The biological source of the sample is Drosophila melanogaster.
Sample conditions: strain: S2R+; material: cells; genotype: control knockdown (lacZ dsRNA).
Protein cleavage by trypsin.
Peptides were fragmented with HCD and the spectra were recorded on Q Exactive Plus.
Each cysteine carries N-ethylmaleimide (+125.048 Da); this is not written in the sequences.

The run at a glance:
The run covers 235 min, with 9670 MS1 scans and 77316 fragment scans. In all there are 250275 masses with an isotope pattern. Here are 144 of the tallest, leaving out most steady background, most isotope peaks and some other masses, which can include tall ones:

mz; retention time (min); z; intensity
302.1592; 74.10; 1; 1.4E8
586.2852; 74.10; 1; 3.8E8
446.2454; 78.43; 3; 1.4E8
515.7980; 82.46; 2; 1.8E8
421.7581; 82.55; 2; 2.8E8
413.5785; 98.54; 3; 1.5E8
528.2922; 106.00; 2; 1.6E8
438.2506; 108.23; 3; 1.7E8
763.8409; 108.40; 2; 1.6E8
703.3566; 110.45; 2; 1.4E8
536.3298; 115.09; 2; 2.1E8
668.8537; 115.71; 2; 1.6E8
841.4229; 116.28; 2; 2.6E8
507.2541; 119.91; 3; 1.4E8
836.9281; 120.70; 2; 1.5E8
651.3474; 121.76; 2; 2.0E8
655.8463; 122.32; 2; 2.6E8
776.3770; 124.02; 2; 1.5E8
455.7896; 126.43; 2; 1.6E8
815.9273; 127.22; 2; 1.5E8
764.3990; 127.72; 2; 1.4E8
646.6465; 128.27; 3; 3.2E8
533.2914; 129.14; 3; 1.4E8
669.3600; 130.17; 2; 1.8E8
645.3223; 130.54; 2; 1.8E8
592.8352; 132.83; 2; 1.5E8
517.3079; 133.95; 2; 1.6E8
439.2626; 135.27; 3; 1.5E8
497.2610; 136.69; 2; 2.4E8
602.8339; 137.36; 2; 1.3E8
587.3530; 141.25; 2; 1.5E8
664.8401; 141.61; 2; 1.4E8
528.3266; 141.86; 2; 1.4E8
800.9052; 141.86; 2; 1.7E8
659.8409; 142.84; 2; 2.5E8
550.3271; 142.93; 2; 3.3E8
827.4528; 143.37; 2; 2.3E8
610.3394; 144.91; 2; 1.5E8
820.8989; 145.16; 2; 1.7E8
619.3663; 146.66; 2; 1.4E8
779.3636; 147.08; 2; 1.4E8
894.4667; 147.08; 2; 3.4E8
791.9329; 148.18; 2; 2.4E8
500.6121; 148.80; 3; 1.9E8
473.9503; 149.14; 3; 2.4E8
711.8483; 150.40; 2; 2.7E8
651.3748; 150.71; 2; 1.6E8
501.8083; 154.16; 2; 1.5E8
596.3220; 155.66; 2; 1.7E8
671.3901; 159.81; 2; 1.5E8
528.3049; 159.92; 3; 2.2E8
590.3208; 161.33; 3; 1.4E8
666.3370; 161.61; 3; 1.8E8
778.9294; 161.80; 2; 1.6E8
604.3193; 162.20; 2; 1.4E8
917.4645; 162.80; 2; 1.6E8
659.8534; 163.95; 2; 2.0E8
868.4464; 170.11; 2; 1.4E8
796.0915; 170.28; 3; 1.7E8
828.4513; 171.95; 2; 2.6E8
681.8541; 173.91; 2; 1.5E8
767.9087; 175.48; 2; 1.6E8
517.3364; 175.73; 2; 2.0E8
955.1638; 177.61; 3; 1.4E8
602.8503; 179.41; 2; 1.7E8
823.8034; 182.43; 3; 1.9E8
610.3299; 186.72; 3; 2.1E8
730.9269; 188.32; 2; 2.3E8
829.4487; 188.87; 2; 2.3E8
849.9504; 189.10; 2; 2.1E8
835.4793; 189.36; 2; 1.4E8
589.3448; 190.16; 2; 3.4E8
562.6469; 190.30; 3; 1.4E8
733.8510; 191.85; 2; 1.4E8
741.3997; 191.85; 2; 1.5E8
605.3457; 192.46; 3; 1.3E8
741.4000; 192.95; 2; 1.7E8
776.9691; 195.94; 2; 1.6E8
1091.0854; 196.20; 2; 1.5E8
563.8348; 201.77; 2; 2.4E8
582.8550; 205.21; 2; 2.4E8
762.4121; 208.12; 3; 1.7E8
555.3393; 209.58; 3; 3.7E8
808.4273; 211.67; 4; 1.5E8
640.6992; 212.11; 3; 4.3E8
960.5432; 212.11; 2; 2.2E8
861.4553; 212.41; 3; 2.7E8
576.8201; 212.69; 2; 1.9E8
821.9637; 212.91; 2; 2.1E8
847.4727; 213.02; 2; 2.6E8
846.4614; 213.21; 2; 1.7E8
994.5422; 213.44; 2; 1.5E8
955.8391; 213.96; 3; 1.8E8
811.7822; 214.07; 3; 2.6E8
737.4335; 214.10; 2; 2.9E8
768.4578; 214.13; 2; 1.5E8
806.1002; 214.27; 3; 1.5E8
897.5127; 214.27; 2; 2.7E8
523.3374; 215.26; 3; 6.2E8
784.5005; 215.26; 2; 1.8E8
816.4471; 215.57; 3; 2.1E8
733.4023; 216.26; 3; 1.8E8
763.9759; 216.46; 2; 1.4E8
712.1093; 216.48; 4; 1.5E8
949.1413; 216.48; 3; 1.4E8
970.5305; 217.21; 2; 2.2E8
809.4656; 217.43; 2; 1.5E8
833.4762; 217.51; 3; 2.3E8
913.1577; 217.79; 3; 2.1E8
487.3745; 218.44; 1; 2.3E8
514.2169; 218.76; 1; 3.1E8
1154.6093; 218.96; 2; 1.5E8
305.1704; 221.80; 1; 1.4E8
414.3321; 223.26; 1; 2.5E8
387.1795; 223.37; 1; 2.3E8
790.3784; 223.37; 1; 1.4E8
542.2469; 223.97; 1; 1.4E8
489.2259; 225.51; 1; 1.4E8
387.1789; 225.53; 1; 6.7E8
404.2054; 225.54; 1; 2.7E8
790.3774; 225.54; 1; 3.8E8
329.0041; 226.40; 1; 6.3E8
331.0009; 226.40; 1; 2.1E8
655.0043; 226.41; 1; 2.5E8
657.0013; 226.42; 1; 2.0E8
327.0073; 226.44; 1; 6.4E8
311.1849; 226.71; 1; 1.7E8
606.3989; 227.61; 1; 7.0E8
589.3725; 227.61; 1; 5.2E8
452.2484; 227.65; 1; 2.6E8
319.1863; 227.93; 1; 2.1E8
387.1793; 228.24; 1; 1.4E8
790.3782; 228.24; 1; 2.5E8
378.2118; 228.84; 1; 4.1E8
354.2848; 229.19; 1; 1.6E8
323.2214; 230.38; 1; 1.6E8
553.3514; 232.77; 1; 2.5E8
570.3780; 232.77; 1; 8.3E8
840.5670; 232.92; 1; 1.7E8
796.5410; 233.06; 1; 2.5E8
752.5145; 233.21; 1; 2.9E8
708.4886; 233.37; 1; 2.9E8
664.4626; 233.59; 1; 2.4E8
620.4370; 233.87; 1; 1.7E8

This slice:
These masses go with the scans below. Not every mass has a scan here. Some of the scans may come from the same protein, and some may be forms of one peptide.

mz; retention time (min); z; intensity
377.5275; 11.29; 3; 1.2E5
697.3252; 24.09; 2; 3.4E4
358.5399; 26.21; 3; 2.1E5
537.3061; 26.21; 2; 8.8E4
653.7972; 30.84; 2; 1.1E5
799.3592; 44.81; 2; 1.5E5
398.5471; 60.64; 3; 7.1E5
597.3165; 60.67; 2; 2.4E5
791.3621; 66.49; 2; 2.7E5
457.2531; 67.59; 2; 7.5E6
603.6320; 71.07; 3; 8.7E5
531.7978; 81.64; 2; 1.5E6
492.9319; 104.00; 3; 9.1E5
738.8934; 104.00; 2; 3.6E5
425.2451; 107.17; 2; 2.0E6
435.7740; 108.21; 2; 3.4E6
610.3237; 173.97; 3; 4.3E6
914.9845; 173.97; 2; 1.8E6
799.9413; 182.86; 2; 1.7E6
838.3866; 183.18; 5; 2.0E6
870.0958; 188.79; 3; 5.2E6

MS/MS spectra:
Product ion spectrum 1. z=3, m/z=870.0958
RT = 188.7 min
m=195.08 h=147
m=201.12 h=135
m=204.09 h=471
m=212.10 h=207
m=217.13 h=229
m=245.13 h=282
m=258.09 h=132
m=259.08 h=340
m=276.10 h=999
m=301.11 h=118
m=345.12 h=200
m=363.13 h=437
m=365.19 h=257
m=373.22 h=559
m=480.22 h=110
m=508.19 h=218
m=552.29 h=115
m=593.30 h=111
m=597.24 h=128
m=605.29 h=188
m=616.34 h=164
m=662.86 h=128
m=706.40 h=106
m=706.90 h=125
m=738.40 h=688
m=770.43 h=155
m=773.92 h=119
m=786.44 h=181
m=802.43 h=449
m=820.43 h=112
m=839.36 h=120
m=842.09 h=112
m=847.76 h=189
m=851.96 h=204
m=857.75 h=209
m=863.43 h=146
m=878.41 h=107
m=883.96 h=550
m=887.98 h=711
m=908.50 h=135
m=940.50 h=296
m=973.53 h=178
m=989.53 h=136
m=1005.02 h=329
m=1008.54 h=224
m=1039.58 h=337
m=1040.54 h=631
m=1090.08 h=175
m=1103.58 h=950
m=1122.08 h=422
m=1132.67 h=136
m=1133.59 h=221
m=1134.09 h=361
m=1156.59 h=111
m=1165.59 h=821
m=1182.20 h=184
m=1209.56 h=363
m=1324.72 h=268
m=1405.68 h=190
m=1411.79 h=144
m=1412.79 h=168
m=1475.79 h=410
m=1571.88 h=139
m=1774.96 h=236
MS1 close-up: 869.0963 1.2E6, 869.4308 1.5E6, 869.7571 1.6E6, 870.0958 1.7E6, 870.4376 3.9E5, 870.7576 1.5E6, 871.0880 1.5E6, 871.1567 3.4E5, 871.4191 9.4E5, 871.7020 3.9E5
Best hit: GHIAATSSIAGFSPVPFSPTYCAAK at M+3
Estimated probability: 60%
Lower-ranked matches: something unlisted (prob. 40%)
Labelled peaks: 1209.56 y10 | 1405.68 y12 | 605.29 y10^2 | 863.43 precursor-NH3^3 | 201.12 y2-NH3 | 820.43 b9-H2O | 878.41 y7

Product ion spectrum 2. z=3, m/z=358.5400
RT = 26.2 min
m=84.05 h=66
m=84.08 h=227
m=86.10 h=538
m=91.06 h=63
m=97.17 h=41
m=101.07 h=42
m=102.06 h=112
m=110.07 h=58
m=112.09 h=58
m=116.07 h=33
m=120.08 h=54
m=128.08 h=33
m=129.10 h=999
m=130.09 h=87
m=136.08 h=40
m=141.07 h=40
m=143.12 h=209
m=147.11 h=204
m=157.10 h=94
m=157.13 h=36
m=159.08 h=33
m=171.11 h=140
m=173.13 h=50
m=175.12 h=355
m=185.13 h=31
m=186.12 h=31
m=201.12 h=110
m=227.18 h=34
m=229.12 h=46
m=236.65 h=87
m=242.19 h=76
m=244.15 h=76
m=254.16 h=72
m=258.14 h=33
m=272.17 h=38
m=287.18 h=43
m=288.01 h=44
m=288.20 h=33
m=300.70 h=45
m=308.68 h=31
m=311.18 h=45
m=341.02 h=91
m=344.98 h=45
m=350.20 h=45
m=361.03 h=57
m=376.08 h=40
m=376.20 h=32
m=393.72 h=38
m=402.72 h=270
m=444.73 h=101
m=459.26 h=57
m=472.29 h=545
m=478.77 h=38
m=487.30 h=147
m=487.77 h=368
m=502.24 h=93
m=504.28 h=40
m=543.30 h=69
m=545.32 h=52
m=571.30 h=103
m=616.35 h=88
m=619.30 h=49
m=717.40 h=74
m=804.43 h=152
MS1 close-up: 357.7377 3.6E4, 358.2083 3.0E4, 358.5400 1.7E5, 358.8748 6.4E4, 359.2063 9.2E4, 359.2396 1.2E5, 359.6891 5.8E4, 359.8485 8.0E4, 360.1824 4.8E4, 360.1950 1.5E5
Best hit: VGLSTANQKR
Estimated probability: 99%
Labelled peaks: 129.10 a2 | 86.10 imm. L/I | 487.77 y9^2 | 175.12 y1 | 402.72 y7^2 | 84.08 imm. K-NH3 | 143.12 int(GL-CO) | 804.43 y7 | 171.11 int(GL) | 201.12 int(LS) | 157.10 b2 | 616.35 y5 | 242.19 a3 | 717.40 y6 | 84.05 imm. Q-NH3 | 112.09 imm. R-NH3 | 459.26 y8^2 | 545.32 y4 | 173.13 int(LS-CO) | 350.20 y6-H2O^2 | 101.07 imm. Q | 478.77 y9-H2O^2 | 393.72 y7-H2O^2 | 258.14 int(GLS) | 308.68 y5^2

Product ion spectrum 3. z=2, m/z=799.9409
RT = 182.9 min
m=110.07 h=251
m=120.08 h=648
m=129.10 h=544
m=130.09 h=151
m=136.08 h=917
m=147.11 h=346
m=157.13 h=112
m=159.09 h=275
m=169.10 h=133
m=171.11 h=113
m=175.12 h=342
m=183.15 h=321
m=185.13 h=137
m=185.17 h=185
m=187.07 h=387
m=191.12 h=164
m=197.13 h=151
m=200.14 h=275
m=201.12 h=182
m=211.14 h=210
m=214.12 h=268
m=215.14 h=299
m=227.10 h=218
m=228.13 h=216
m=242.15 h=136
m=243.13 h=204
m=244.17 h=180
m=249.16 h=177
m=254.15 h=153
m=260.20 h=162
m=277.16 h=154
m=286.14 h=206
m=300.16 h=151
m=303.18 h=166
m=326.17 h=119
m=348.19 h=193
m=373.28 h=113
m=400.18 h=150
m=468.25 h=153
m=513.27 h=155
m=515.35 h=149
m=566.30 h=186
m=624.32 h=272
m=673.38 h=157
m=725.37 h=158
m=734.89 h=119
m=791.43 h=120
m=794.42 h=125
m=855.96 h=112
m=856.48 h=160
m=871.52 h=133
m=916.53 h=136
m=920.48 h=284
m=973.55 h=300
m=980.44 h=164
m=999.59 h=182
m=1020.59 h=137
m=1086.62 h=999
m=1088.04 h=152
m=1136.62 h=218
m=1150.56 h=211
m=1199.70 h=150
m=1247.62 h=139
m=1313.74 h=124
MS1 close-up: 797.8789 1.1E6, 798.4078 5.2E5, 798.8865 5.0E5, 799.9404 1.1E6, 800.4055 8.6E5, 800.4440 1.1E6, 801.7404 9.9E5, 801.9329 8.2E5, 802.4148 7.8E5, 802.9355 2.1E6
Best hit: GEVNISQDQLAALLK
Estimated probability: 99%
Labelled peaks: 1086.62 y10 | 129.10 y1-H2O | 187.07 b2 | 147.11 y1 | 286.14 b3 | 999.59 y9 | 260.20 y2 | 513.27 b5 | 130.09 y1-NH3 | 1199.70 y11 | 400.18 b4 | 515.35 y5 | 871.52 y8 | 1313.74 y12 | 791.43 precursor-NH3^2 | 373.28 y3

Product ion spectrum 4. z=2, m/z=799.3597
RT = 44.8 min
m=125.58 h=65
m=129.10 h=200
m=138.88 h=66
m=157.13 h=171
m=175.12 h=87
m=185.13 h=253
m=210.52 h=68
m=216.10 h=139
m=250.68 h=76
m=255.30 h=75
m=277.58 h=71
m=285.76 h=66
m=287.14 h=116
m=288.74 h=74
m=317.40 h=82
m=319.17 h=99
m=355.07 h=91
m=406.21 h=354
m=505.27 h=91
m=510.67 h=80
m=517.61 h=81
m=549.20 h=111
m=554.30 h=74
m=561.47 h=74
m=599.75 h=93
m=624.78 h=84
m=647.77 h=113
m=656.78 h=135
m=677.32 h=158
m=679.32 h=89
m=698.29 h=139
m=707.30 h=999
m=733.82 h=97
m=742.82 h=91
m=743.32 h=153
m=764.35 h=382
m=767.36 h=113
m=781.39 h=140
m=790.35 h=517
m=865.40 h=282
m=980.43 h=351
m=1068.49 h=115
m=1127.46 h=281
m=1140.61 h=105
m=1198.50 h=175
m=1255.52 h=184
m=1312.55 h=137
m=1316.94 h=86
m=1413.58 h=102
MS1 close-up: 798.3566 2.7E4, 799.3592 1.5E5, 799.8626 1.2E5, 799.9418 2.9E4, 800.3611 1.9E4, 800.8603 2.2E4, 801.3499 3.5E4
Best hit: LATGGAM[+15.9949]DTSGDVSGSR
Estimated probability: 99%
Labelled peaks: 707.30 y15^2 | 790.35 precursor-H2O^2 | 764.35 y8 | 406.21 y4 | 980.43 y10 | 865.40 y9 | 1127.46 y11 | 185.13 b2 | 1255.52 y13 | 1198.50 y12 | 157.13 a2 | 677.32 y7 | 743.32 y16^2 isotope | 216.10 int(TGG) | 698.29 y15-H2O^2 | 1312.55 y14 | 656.78 y14^2 | 287.14 int(ATGG) | 767.36 precursor-CH4SO^2 | 647.77 y14-H2O^2 | 1413.58 y15 | 319.17 y3 | 733.82 y16-H2O^2 | 599.75 y12^2 | 742.82 y16^2 | 505.27 y5 | 175.12 y1 | 624.78 y14-CH4SO^2 | 554.30 b7-CH4SO

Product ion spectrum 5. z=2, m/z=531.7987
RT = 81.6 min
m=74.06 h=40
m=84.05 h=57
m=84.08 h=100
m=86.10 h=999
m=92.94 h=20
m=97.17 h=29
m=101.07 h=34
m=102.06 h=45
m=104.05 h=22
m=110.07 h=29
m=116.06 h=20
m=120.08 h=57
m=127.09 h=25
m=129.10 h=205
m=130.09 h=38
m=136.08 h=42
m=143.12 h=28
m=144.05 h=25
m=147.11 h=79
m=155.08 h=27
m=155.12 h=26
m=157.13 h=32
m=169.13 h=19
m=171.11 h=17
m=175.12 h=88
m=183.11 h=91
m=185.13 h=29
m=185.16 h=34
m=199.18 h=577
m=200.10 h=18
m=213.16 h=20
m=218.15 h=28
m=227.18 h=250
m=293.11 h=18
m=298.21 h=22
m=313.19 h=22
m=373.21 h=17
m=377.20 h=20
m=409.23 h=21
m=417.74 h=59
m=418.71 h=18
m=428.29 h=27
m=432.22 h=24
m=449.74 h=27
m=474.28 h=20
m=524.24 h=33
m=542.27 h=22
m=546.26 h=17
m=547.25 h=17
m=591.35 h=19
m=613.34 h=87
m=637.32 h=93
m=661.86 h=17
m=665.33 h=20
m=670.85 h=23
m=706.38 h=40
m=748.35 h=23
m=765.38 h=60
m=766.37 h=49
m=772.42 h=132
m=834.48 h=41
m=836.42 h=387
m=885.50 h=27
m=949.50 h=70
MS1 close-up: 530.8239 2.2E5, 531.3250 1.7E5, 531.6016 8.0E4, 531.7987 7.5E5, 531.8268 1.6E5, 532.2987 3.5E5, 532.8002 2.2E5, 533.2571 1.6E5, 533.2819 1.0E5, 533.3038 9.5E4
Best hit: ILAQLM[+15.9949]TEK
Estimated probability: 99%
Labelled peaks: 86.10 imm. L/I | 199.18 a2 | 836.42 y7 | 227.18 b2 | 129.10 y1-H2O | 772.42 y7-CH4SO | 84.08 imm. K-NH3 | 637.32 y5 | 147.11 y1 | 949.50 y8 | 765.38 y6 | 84.05 imm. E-H2O | 102.06 imm. E | 74.06 imm. T | 130.09 y1-NH3 | 101.07 imm. Q | 524.24 y4 | 157.13 int(LA-CO) | 185.13 int(LA) | 885.50 y8-CH4SO | 748.35 y6-NH3 | 298.21 b3 | 104.05 imm. M | 313.19 int(LAQ) | 377.20 y3 | 200.10 int(AQ) | 418.71 y7^2

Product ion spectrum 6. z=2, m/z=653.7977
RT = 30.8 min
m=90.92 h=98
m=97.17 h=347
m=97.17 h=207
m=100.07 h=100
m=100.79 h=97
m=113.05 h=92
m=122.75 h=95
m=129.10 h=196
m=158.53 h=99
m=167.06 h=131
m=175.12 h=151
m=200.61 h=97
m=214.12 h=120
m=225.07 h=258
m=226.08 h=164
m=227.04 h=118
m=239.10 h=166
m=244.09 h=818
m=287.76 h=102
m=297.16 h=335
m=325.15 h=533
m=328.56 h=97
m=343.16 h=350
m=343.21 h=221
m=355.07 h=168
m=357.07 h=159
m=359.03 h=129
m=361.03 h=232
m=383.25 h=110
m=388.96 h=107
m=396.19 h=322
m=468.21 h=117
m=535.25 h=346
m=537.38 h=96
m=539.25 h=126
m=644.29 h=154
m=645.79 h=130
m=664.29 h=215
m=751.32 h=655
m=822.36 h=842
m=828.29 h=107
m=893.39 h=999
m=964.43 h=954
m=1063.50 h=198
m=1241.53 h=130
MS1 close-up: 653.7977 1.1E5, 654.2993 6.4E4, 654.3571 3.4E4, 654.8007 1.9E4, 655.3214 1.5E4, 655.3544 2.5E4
Best hit: ENVAAASEGESSR
Estimated probability: 99%
Labelled peaks: 893.39 y9 | 964.43 y10 | 822.36 y8 | 244.09 b2 | 751.32 y7 | 325.15 b3-H2O | 343.16 b3 | 535.25 y5 | 396.19 b4-H2O | 664.29 y6 | 1063.50 y11 | 226.08 b2-H2O | 175.12 y1 | 539.25 b6-NH3 | 214.12 int(NV) | 468.21 b5-NH3

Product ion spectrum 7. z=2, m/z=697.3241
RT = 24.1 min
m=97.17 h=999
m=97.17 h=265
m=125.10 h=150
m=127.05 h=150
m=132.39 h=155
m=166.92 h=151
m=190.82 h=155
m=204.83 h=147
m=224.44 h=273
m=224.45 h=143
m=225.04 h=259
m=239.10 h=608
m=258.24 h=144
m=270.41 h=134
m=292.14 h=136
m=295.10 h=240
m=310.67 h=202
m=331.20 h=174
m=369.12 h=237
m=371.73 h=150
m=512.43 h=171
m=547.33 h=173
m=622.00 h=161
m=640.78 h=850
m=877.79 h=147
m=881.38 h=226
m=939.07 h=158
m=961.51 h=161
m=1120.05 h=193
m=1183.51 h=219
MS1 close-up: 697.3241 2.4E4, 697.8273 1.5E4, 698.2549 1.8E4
Best hit: LPSSQSSSDSSPSK
Estimated probability: 85%
Lower-ranked matches: something unlisted (prob. 15%)
Labelled peaks: 640.78 y13^2 | 881.38 y9 | 1183.51 y12 | 331.20 y3

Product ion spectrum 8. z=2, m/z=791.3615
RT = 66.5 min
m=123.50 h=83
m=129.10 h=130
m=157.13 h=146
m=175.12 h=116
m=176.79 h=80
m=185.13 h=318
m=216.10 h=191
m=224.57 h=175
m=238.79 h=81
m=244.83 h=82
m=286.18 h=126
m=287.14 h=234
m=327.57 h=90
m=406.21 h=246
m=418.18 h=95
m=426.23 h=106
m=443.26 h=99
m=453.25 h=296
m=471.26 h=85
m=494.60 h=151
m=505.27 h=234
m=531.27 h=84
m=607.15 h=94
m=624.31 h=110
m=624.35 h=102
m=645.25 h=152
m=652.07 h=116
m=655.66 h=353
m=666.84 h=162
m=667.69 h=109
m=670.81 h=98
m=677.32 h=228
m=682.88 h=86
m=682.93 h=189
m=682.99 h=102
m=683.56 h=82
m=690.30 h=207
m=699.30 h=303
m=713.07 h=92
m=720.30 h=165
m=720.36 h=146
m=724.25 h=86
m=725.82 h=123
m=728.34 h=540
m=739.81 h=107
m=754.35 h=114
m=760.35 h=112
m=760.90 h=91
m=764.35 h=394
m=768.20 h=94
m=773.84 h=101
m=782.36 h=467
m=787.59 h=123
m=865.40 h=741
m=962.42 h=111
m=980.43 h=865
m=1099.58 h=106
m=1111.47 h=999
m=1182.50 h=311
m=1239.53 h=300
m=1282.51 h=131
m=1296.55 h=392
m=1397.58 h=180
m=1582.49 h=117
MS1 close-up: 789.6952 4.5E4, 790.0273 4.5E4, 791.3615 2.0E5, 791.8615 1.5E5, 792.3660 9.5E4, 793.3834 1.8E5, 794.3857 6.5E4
Against scan 4, this peptide measures about 16.00 Da lighter. Recurring here: scan 4's b2, y1, y4, y5, y7, y8, y9 and y10. Moved by the same mass: scan 4's y11 to 1111.47, y12 to 1182.50, y13 to 1239.53, y14 to 1296.55, y15 to 1397.58.
Best hit: LATGGAMDTSGDVSGSR
Estimated probability: 99%
Labelled peaks: 1111.47 y11 | 980.43 y10 | 865.40 y9 | 782.36 precursor-H2O^2 | 764.35 y8 | 1296.55 y14 | 185.13 b2 | 1182.50 y12 | 699.30 y15^2 | 1239.53 y13 | 453.25 b6-H2O | 406.21 y4 | 505.27 y5 | 287.14 int(ATGG) | 677.32 y7 | 690.30 y15-H2O^2 | 216.10 int(TGG) | 1397.58 y15 | 157.13 a2 | 286.18 b3 | 725.82 y16-H2O^2 | 175.12 y1 | 962.42 b11 | 443.26 a6 | 471.26 b6

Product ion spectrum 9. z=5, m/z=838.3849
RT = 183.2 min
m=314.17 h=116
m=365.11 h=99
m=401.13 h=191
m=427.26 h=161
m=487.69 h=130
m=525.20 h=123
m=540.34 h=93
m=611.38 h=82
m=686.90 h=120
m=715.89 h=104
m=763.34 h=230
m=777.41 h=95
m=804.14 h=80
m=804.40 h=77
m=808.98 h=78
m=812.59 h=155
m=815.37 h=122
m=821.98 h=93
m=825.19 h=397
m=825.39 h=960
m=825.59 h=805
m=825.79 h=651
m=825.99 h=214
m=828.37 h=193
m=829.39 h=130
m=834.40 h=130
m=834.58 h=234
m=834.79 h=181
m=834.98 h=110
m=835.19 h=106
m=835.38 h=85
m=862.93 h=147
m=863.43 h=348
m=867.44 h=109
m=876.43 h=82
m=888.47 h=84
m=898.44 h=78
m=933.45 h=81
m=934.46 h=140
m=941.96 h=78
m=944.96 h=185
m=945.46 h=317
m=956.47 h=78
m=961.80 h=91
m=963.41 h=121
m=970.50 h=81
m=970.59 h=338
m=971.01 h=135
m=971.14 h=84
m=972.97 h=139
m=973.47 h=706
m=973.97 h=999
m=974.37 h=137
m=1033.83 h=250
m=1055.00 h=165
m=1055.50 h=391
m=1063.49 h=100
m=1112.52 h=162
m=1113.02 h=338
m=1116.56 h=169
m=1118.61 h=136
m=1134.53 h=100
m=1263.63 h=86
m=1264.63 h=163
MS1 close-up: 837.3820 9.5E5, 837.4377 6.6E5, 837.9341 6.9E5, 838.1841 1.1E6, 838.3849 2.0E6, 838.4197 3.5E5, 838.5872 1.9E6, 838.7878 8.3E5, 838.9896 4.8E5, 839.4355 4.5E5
Best hit: no confident match

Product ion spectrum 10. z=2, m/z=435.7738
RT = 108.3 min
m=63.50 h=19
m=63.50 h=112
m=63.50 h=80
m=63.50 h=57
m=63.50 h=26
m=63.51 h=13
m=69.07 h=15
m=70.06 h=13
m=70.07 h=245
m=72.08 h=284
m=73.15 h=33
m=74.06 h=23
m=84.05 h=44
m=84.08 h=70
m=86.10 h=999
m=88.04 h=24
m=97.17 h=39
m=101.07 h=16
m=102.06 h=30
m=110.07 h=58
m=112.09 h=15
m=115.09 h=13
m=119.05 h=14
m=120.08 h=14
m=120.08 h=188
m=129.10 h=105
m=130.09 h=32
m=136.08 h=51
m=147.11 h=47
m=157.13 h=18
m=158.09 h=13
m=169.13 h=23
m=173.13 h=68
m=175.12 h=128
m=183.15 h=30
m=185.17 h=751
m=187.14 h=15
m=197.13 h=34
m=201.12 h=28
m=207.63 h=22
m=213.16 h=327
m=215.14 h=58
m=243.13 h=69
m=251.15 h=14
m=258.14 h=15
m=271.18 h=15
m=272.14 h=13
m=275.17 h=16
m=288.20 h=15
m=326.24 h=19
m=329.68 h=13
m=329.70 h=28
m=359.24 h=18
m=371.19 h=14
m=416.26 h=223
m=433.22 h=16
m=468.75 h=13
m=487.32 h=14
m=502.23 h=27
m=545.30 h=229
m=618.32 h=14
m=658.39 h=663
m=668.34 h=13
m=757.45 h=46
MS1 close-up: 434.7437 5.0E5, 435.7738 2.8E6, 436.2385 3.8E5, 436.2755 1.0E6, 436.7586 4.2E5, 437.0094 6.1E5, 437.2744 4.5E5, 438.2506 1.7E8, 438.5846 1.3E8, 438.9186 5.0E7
Best hit: LVLEGALR
Estimated probability: 99%
Labelled peaks: 86.10 imm. L/I | 185.17 a2 | 658.39 y6 | 213.16 b2 | 72.08 imm. V | 545.30 y5 | 416.26 y4 | 175.12 y1 | 243.13 int(LE) | 215.14 int(LE-CO) | 757.45 y7 | 84.05 imm. E-H2O | 102.06 imm. E | 329.70 y6^2 | 326.24 b3 | 359.24 y3 | 112.09 imm. R-NH3 | 288.20 y2 | 271.18 y2-NH3 | 371.19 int(LEGA) | 158.09 y1-NH3

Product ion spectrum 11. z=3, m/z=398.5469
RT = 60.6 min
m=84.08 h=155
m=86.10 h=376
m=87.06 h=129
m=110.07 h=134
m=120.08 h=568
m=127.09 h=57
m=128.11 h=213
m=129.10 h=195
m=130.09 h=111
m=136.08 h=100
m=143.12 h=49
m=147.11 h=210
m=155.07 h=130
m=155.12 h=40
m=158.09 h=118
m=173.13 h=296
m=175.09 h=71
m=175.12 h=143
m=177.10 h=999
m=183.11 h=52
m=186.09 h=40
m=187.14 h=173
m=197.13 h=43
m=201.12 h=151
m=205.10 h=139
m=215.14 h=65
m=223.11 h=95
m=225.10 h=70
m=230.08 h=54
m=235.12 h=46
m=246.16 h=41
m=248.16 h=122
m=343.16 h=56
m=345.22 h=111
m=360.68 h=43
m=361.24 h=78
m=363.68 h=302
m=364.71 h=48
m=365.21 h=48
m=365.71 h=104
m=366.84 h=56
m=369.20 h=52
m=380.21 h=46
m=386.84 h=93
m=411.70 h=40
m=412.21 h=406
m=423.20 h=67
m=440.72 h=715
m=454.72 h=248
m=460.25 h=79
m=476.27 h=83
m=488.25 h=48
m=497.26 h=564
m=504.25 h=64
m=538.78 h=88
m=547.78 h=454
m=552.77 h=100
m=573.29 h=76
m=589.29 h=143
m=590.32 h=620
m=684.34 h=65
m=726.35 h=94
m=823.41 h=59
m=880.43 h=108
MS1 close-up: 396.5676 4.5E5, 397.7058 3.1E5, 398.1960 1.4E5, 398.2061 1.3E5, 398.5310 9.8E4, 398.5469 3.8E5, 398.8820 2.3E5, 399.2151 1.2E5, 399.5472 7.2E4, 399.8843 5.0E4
Best hit: VTLGPHEDVAR
Estimated probability: 99%
Labelled peaks: 440.72 y8^2 | 497.26 y9^2 | 547.78 y10^2 | 412.21 y7^2 | 86.10 imm. L/I | 363.68 y6^2 | 173.13 a2 | 187.14 int(TL-CO) | 201.12 b2 | 175.12 y1 | 589.29 y5 | 110.07 imm. H | 158.09 y1-NH3 | 345.22 y3 | 880.43 y8 | 726.35 y6 | 538.78 y10-H2O^2 | 460.25 y4 | 215.14 int(TL) | 823.41 y7 | 183.11 b2-H2O | 488.25 y9-H2O^2 | 235.12 int(PH) | 197.13 int(TL-H2O) | 246.16 y2

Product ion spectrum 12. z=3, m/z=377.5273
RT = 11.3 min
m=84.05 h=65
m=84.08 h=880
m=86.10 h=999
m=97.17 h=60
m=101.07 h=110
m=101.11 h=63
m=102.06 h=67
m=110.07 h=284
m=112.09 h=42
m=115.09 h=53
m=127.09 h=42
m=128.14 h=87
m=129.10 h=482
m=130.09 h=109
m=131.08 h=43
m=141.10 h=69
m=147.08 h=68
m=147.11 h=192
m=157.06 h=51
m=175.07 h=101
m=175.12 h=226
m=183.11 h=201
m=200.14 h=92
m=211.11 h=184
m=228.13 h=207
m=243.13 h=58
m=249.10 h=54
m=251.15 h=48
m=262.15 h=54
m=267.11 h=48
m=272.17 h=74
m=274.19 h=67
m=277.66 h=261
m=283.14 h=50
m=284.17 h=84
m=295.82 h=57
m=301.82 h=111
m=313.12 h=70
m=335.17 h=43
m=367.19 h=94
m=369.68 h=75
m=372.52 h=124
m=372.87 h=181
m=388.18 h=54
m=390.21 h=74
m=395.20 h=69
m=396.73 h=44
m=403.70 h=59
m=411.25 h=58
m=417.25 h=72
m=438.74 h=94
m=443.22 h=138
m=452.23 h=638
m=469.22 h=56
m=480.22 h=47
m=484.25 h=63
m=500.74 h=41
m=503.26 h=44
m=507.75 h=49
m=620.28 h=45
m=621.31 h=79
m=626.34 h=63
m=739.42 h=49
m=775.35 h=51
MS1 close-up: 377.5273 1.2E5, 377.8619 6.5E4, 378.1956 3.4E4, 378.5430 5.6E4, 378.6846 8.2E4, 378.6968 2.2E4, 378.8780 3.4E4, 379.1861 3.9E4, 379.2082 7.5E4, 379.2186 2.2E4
Best hit: LNPGQHAEHK
Estimated probability: 90%
Labelled peaks: 86.10 imm. L/I | 84.08 imm. K-NH3 | 452.23 y8^2 | 129.10 y1-H2O | 110.07 imm. H | 228.13 b2 | 147.11 y1 | 211.11 b2-NH3 | 443.22 y8-H2O^2 | 301.82 y8^3 | 101.07 imm. Q | 130.09 y1-NH3 | 200.14 a2 | 284.17 y2 | 621.31 y5 | 395.20 y3-H2O | 102.06 imm. E | 84.05 imm. E-H2O | 484.25 y4 | 101.11 imm. K | 403.70 y7^2 | 283.14 int(PGQ) | 620.28 int(PGQHAE) | 500.74 y9-NH3^2

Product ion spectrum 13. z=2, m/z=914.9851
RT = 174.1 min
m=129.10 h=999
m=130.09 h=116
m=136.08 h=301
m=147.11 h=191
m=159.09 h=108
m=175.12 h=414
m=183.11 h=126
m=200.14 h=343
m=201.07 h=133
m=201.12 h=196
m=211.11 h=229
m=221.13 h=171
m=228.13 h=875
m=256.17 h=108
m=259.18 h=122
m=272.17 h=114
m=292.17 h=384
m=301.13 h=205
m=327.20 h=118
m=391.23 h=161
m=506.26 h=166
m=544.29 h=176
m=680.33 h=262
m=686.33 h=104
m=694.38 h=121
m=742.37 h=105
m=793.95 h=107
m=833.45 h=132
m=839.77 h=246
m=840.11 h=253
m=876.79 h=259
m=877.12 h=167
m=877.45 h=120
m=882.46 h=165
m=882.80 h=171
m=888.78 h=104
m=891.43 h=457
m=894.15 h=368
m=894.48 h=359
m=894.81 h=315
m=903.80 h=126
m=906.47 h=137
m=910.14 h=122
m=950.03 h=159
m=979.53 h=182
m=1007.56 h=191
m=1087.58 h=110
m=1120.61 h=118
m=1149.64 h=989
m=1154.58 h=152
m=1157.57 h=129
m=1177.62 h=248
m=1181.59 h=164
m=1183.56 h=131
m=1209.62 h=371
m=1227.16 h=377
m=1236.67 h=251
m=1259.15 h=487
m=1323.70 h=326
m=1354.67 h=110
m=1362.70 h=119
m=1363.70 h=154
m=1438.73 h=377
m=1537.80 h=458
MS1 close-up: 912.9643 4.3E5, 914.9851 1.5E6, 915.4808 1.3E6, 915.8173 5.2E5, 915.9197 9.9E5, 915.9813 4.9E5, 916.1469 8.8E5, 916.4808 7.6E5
Best hit: YKVDSSPGNFSLFIVR
Estimated probability: 90%
Labelled peaks: 1149.64 y10 | 1537.80 y14 | 175.12 y1 | 292.17 b2 | 1438.73 y13 | 1323.70 y12 | 136.08 imm. Y | 680.33 b6 | 1236.67 y11 | 506.26 b4 | 391.23 b3 | 906.47 precursor-NH3^2 | 833.45 y15^2

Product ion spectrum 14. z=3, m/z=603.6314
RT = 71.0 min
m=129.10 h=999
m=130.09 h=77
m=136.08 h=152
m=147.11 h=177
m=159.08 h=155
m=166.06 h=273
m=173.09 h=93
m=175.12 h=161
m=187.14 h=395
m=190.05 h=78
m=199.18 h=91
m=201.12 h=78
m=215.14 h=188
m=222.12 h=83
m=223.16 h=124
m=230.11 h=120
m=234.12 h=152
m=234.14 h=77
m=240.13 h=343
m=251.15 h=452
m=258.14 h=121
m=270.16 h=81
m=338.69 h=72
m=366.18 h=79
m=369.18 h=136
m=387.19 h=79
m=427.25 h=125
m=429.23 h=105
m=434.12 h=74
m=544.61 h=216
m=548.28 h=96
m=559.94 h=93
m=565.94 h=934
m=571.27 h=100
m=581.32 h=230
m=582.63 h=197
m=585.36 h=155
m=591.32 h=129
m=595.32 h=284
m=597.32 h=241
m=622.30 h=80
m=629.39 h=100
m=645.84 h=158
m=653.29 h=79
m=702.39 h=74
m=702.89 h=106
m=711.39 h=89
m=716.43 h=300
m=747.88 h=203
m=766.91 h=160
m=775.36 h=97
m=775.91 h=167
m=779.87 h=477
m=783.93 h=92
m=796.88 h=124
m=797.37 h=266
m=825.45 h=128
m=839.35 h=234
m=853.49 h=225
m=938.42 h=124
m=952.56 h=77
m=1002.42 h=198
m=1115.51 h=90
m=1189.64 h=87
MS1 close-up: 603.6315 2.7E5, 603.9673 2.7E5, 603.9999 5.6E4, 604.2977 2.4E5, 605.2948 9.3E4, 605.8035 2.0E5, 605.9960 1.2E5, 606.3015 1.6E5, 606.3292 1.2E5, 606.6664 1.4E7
Best hit: IHDSLKLYGENSAM[+15.9949]SK
Estimated probability: 99%
Labelled peaks: 129.10 y1-H2O | 565.94 y15^3 | 779.87 y14^2 | 251.15 b2 | 839.35 y8 | 747.88 y14-CH4SO^2 | 1002.42 y9 | 147.11 y1 | 136.08 imm. Y | 938.42 y9-CH4SO | 223.16 a2 | 775.36 y8-CH4SO | 548.28 b5-H2O | 1115.51 y10 | 622.30 y11^2 | 653.29 y6 | 366.18 b3 | 234.14 y2 | 130.09 y1-NH3 | 338.69 b6-H2O^2

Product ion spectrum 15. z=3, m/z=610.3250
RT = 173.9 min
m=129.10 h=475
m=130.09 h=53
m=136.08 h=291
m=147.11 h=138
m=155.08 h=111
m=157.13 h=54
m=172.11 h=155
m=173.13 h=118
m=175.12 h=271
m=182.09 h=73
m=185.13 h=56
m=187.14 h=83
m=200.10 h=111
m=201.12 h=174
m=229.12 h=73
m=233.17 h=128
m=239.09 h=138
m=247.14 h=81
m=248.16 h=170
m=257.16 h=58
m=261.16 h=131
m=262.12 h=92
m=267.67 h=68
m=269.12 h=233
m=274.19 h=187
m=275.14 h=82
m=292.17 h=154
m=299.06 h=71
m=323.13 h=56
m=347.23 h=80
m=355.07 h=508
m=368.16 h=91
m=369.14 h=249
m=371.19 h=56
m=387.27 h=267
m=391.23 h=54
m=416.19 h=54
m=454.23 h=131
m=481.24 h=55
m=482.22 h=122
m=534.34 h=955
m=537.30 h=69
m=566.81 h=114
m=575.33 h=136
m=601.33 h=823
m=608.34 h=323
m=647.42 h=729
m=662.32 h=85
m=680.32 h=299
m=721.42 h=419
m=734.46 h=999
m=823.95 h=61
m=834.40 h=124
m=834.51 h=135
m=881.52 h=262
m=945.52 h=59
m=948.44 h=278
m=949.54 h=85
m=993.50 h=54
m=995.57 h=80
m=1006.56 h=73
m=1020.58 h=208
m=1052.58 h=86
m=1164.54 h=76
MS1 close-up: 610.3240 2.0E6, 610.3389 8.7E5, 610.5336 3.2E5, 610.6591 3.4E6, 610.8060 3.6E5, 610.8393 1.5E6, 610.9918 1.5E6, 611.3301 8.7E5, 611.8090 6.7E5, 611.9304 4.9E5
The same neutral mass as scan 13, in a different charge state and at about the same time. Recurring here: scan 13's b2, b3, b6 and y1.
Best hit: YKVDSSPGNFSLFIVR
Estimated probability: 99%
Labelled peaks: 734.46 y6 | 534.34 y4 | 647.42 y5 | 680.32 b6 | 136.08 imm. Y | 948.44 b9 | 175.12 y1 | 387.27 y3 | 881.52 y7 | 269.12 int(PGN) | 274.19 y2 | 201.12 int(SL) | 292.17 b2 | 575.33 y10^2 | 261.16 int(LF) | 233.17 int(LF-CO) | 834.40 b8 | 173.13 int(SL-CO) | 566.81 y10-NH3^2 | 155.08 int(PG) | 262.12 int(NF) | 1052.58 y9 | 662.32 b6-H2O | 275.14 b2-NH3 | 995.57 y8 | 1164.54 b11-H2O | 267.67 y4^2 | 257.16 y2-NH3 | 391.23 b3 | 416.19 int(PGNF)

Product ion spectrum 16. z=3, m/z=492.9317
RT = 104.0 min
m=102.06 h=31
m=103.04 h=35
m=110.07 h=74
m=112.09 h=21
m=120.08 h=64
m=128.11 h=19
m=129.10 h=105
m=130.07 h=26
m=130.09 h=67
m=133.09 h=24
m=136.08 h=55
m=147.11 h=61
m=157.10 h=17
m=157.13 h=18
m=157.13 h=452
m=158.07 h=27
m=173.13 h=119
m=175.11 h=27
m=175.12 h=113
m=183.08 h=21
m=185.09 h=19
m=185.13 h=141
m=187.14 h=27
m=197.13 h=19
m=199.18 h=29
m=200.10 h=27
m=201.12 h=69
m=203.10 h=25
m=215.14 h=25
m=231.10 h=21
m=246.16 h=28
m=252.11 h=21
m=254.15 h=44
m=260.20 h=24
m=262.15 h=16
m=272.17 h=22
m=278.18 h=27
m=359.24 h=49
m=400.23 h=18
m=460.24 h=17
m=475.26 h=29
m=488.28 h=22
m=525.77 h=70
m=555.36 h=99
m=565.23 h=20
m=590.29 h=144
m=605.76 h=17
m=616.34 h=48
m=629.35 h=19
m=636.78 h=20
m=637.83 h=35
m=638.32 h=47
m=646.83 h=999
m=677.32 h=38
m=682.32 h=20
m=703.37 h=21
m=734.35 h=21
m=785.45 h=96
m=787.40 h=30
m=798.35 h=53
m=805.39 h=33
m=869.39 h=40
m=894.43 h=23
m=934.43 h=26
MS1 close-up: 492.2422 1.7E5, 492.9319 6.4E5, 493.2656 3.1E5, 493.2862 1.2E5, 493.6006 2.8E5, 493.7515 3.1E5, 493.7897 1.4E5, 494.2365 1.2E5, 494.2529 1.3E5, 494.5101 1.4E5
Best hit: AILERYDQELAR
Estimated probability: 99%
Labelled peaks: 646.83 y10^2 | 157.13 a2 | 590.29 y9^2 | 185.13 b2 | 175.12 y1 | 525.77 y8^2 | 136.08 imm. Y | 359.24 y3 | 616.34 y5 | 638.32 y10-NH3^2 | 637.83 y10-H2O^2 | 102.06 imm. E | 246.16 y2 | 894.43 y7 | 488.28 y4 | 112.09 imm. R-NH3 | 703.37 y11^2

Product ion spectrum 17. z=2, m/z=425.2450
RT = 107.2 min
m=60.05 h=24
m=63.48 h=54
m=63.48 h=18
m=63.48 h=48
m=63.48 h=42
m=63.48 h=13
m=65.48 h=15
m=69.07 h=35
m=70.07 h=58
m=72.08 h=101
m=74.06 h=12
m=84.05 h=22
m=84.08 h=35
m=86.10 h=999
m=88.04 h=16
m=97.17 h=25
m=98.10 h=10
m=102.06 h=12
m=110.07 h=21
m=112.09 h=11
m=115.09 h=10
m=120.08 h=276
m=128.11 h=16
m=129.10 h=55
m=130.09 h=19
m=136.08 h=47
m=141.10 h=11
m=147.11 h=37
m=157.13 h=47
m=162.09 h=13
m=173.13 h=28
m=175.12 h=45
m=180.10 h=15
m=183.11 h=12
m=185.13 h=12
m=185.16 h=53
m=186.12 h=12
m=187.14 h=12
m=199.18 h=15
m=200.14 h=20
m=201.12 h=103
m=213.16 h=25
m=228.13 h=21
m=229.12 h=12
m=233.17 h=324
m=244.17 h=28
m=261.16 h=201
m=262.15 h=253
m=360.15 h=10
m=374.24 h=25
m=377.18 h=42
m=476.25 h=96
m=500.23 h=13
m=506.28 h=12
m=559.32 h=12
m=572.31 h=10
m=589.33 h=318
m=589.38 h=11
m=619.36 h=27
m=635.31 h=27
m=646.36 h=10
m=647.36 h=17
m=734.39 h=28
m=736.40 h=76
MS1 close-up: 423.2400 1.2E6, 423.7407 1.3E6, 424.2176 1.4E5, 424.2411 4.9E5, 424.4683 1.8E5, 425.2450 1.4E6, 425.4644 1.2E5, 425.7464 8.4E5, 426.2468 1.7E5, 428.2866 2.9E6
Best hit: IFLVDSR
Estimated probability: 99%
Labelled peaks: 86.10 imm. L/I | 233.17 a2 | 589.33 y5 | 120.08 imm. F | 262.15 y2 | 261.16 b2 | 72.08 imm. V | 476.25 y4 | 736.40 y6 | 185.16 int(LV-CO) | 175.12 y1 | 377.18 y3 | 374.24 b3 | 213.16 int(LV) | 60.05 imm. S | 88.04 imm. D | 112.09 imm. R-NH3 | 360.15 y3-NH3 | 572.31 y5-NH3

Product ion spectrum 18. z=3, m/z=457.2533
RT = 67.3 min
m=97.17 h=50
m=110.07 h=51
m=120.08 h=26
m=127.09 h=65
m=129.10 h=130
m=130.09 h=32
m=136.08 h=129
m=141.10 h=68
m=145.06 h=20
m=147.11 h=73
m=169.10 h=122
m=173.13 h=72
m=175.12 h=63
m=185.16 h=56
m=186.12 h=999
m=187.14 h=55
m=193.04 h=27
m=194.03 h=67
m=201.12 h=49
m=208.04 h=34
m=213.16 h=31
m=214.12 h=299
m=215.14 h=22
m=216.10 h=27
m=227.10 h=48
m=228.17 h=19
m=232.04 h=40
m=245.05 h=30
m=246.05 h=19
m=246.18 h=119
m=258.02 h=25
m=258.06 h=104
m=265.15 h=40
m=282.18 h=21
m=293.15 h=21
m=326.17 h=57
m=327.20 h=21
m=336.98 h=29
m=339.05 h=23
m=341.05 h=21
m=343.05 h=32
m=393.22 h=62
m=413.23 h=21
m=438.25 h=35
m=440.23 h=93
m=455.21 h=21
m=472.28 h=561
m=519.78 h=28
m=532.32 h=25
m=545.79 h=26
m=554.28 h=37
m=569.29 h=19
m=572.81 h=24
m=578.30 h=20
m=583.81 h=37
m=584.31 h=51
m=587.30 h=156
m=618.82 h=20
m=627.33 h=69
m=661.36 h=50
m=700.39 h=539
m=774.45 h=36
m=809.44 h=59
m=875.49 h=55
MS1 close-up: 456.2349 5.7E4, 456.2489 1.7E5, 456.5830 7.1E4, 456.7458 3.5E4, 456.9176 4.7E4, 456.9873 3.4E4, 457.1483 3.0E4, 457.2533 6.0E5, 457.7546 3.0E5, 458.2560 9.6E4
Best hit: LSGAYTLEQTKR at M+3
Estimated probability: 90%
Labelled peaks: 136.08 imm. Y | 173.13 a2 | 627.33 y11^2 | 175.12 y1 | 875.49 y7 | 584.31 y10^2 isotope | 661.36 y5 | 201.12 b2 | 583.81 y10^2 | 774.45 y6 | 438.25 y7^2 | 519.78 y8^2 | 532.32 y4

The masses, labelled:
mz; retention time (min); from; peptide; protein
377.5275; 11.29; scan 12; LNPGQHAEHK; Rassf
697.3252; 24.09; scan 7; LPSSQSSSDSSPSK; Rassf
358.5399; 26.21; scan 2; VGLSTANQKR; FI07842p (B5RJP0)
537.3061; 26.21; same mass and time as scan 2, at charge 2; VGLSTANQKR; FI07842p (B5RJP0)
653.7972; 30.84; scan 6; ENVAAASEGESSR; Rassf
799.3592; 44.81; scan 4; LATGGAM[+15.9949]DTSGDVSGSR; lola
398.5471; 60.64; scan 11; VTLGPHEDVAR; Rassf
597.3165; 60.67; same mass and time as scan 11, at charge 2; VTLGPHEDVAR; Rassf
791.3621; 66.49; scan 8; LATGGAMDTSGDVSGSR; lola
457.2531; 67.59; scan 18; LSGAYTLEQTKR at M+3; lola
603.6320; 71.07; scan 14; IHDSLKLYGENSAM[+15.9949]SK; Rassf
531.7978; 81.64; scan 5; ILAQLM[+15.9949]TEK; FI07842p (B5RJP0)
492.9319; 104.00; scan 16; AILERYDQELAR; Rassf
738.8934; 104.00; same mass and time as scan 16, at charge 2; AILERYDQELAR; Rassf
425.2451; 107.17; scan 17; IFLVDSR; Rassf
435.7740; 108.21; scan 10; LVLEGALR; Rassf
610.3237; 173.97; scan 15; YKVDSSPGNFSLFIVR; Rassf
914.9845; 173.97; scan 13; YKVDSSPGNFSLFIVR; Rassf
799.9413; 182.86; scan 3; GEVNISQDQLAALLK; lola
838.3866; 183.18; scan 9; unknown; -
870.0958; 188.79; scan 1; GHIAATSSIAGFSPVPFSPTYCAAK at M+3 (uncertain); FI07842p (B5RJP0), if the peptide is right

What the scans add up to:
- Scans 2 and 5: 2 peptides of FI07842p (CG31937-RA, B5RJP0). These scans cover residues 263-272 and 315-323 of its 333 residues. Scan 1 may belong here too.
- Scans 3, 4, 8 and 18: 3 peptides of Longitudinals lacking protein, isoform G (lola, P42283). These scans cover residues 91-105, 139-150 and 153-169 of its 891 residues.
- Scans 6, 7, 10, 11, 12, 13, 14, 15, 16 and 17: 9 peptides of LD40758p (Rassf, Q9VCQ7). These scans cover residues 38-47, 128-135, 312-325, 431-446, 563-575, 695-710, 729-746 and 768-779 of its 806 residues.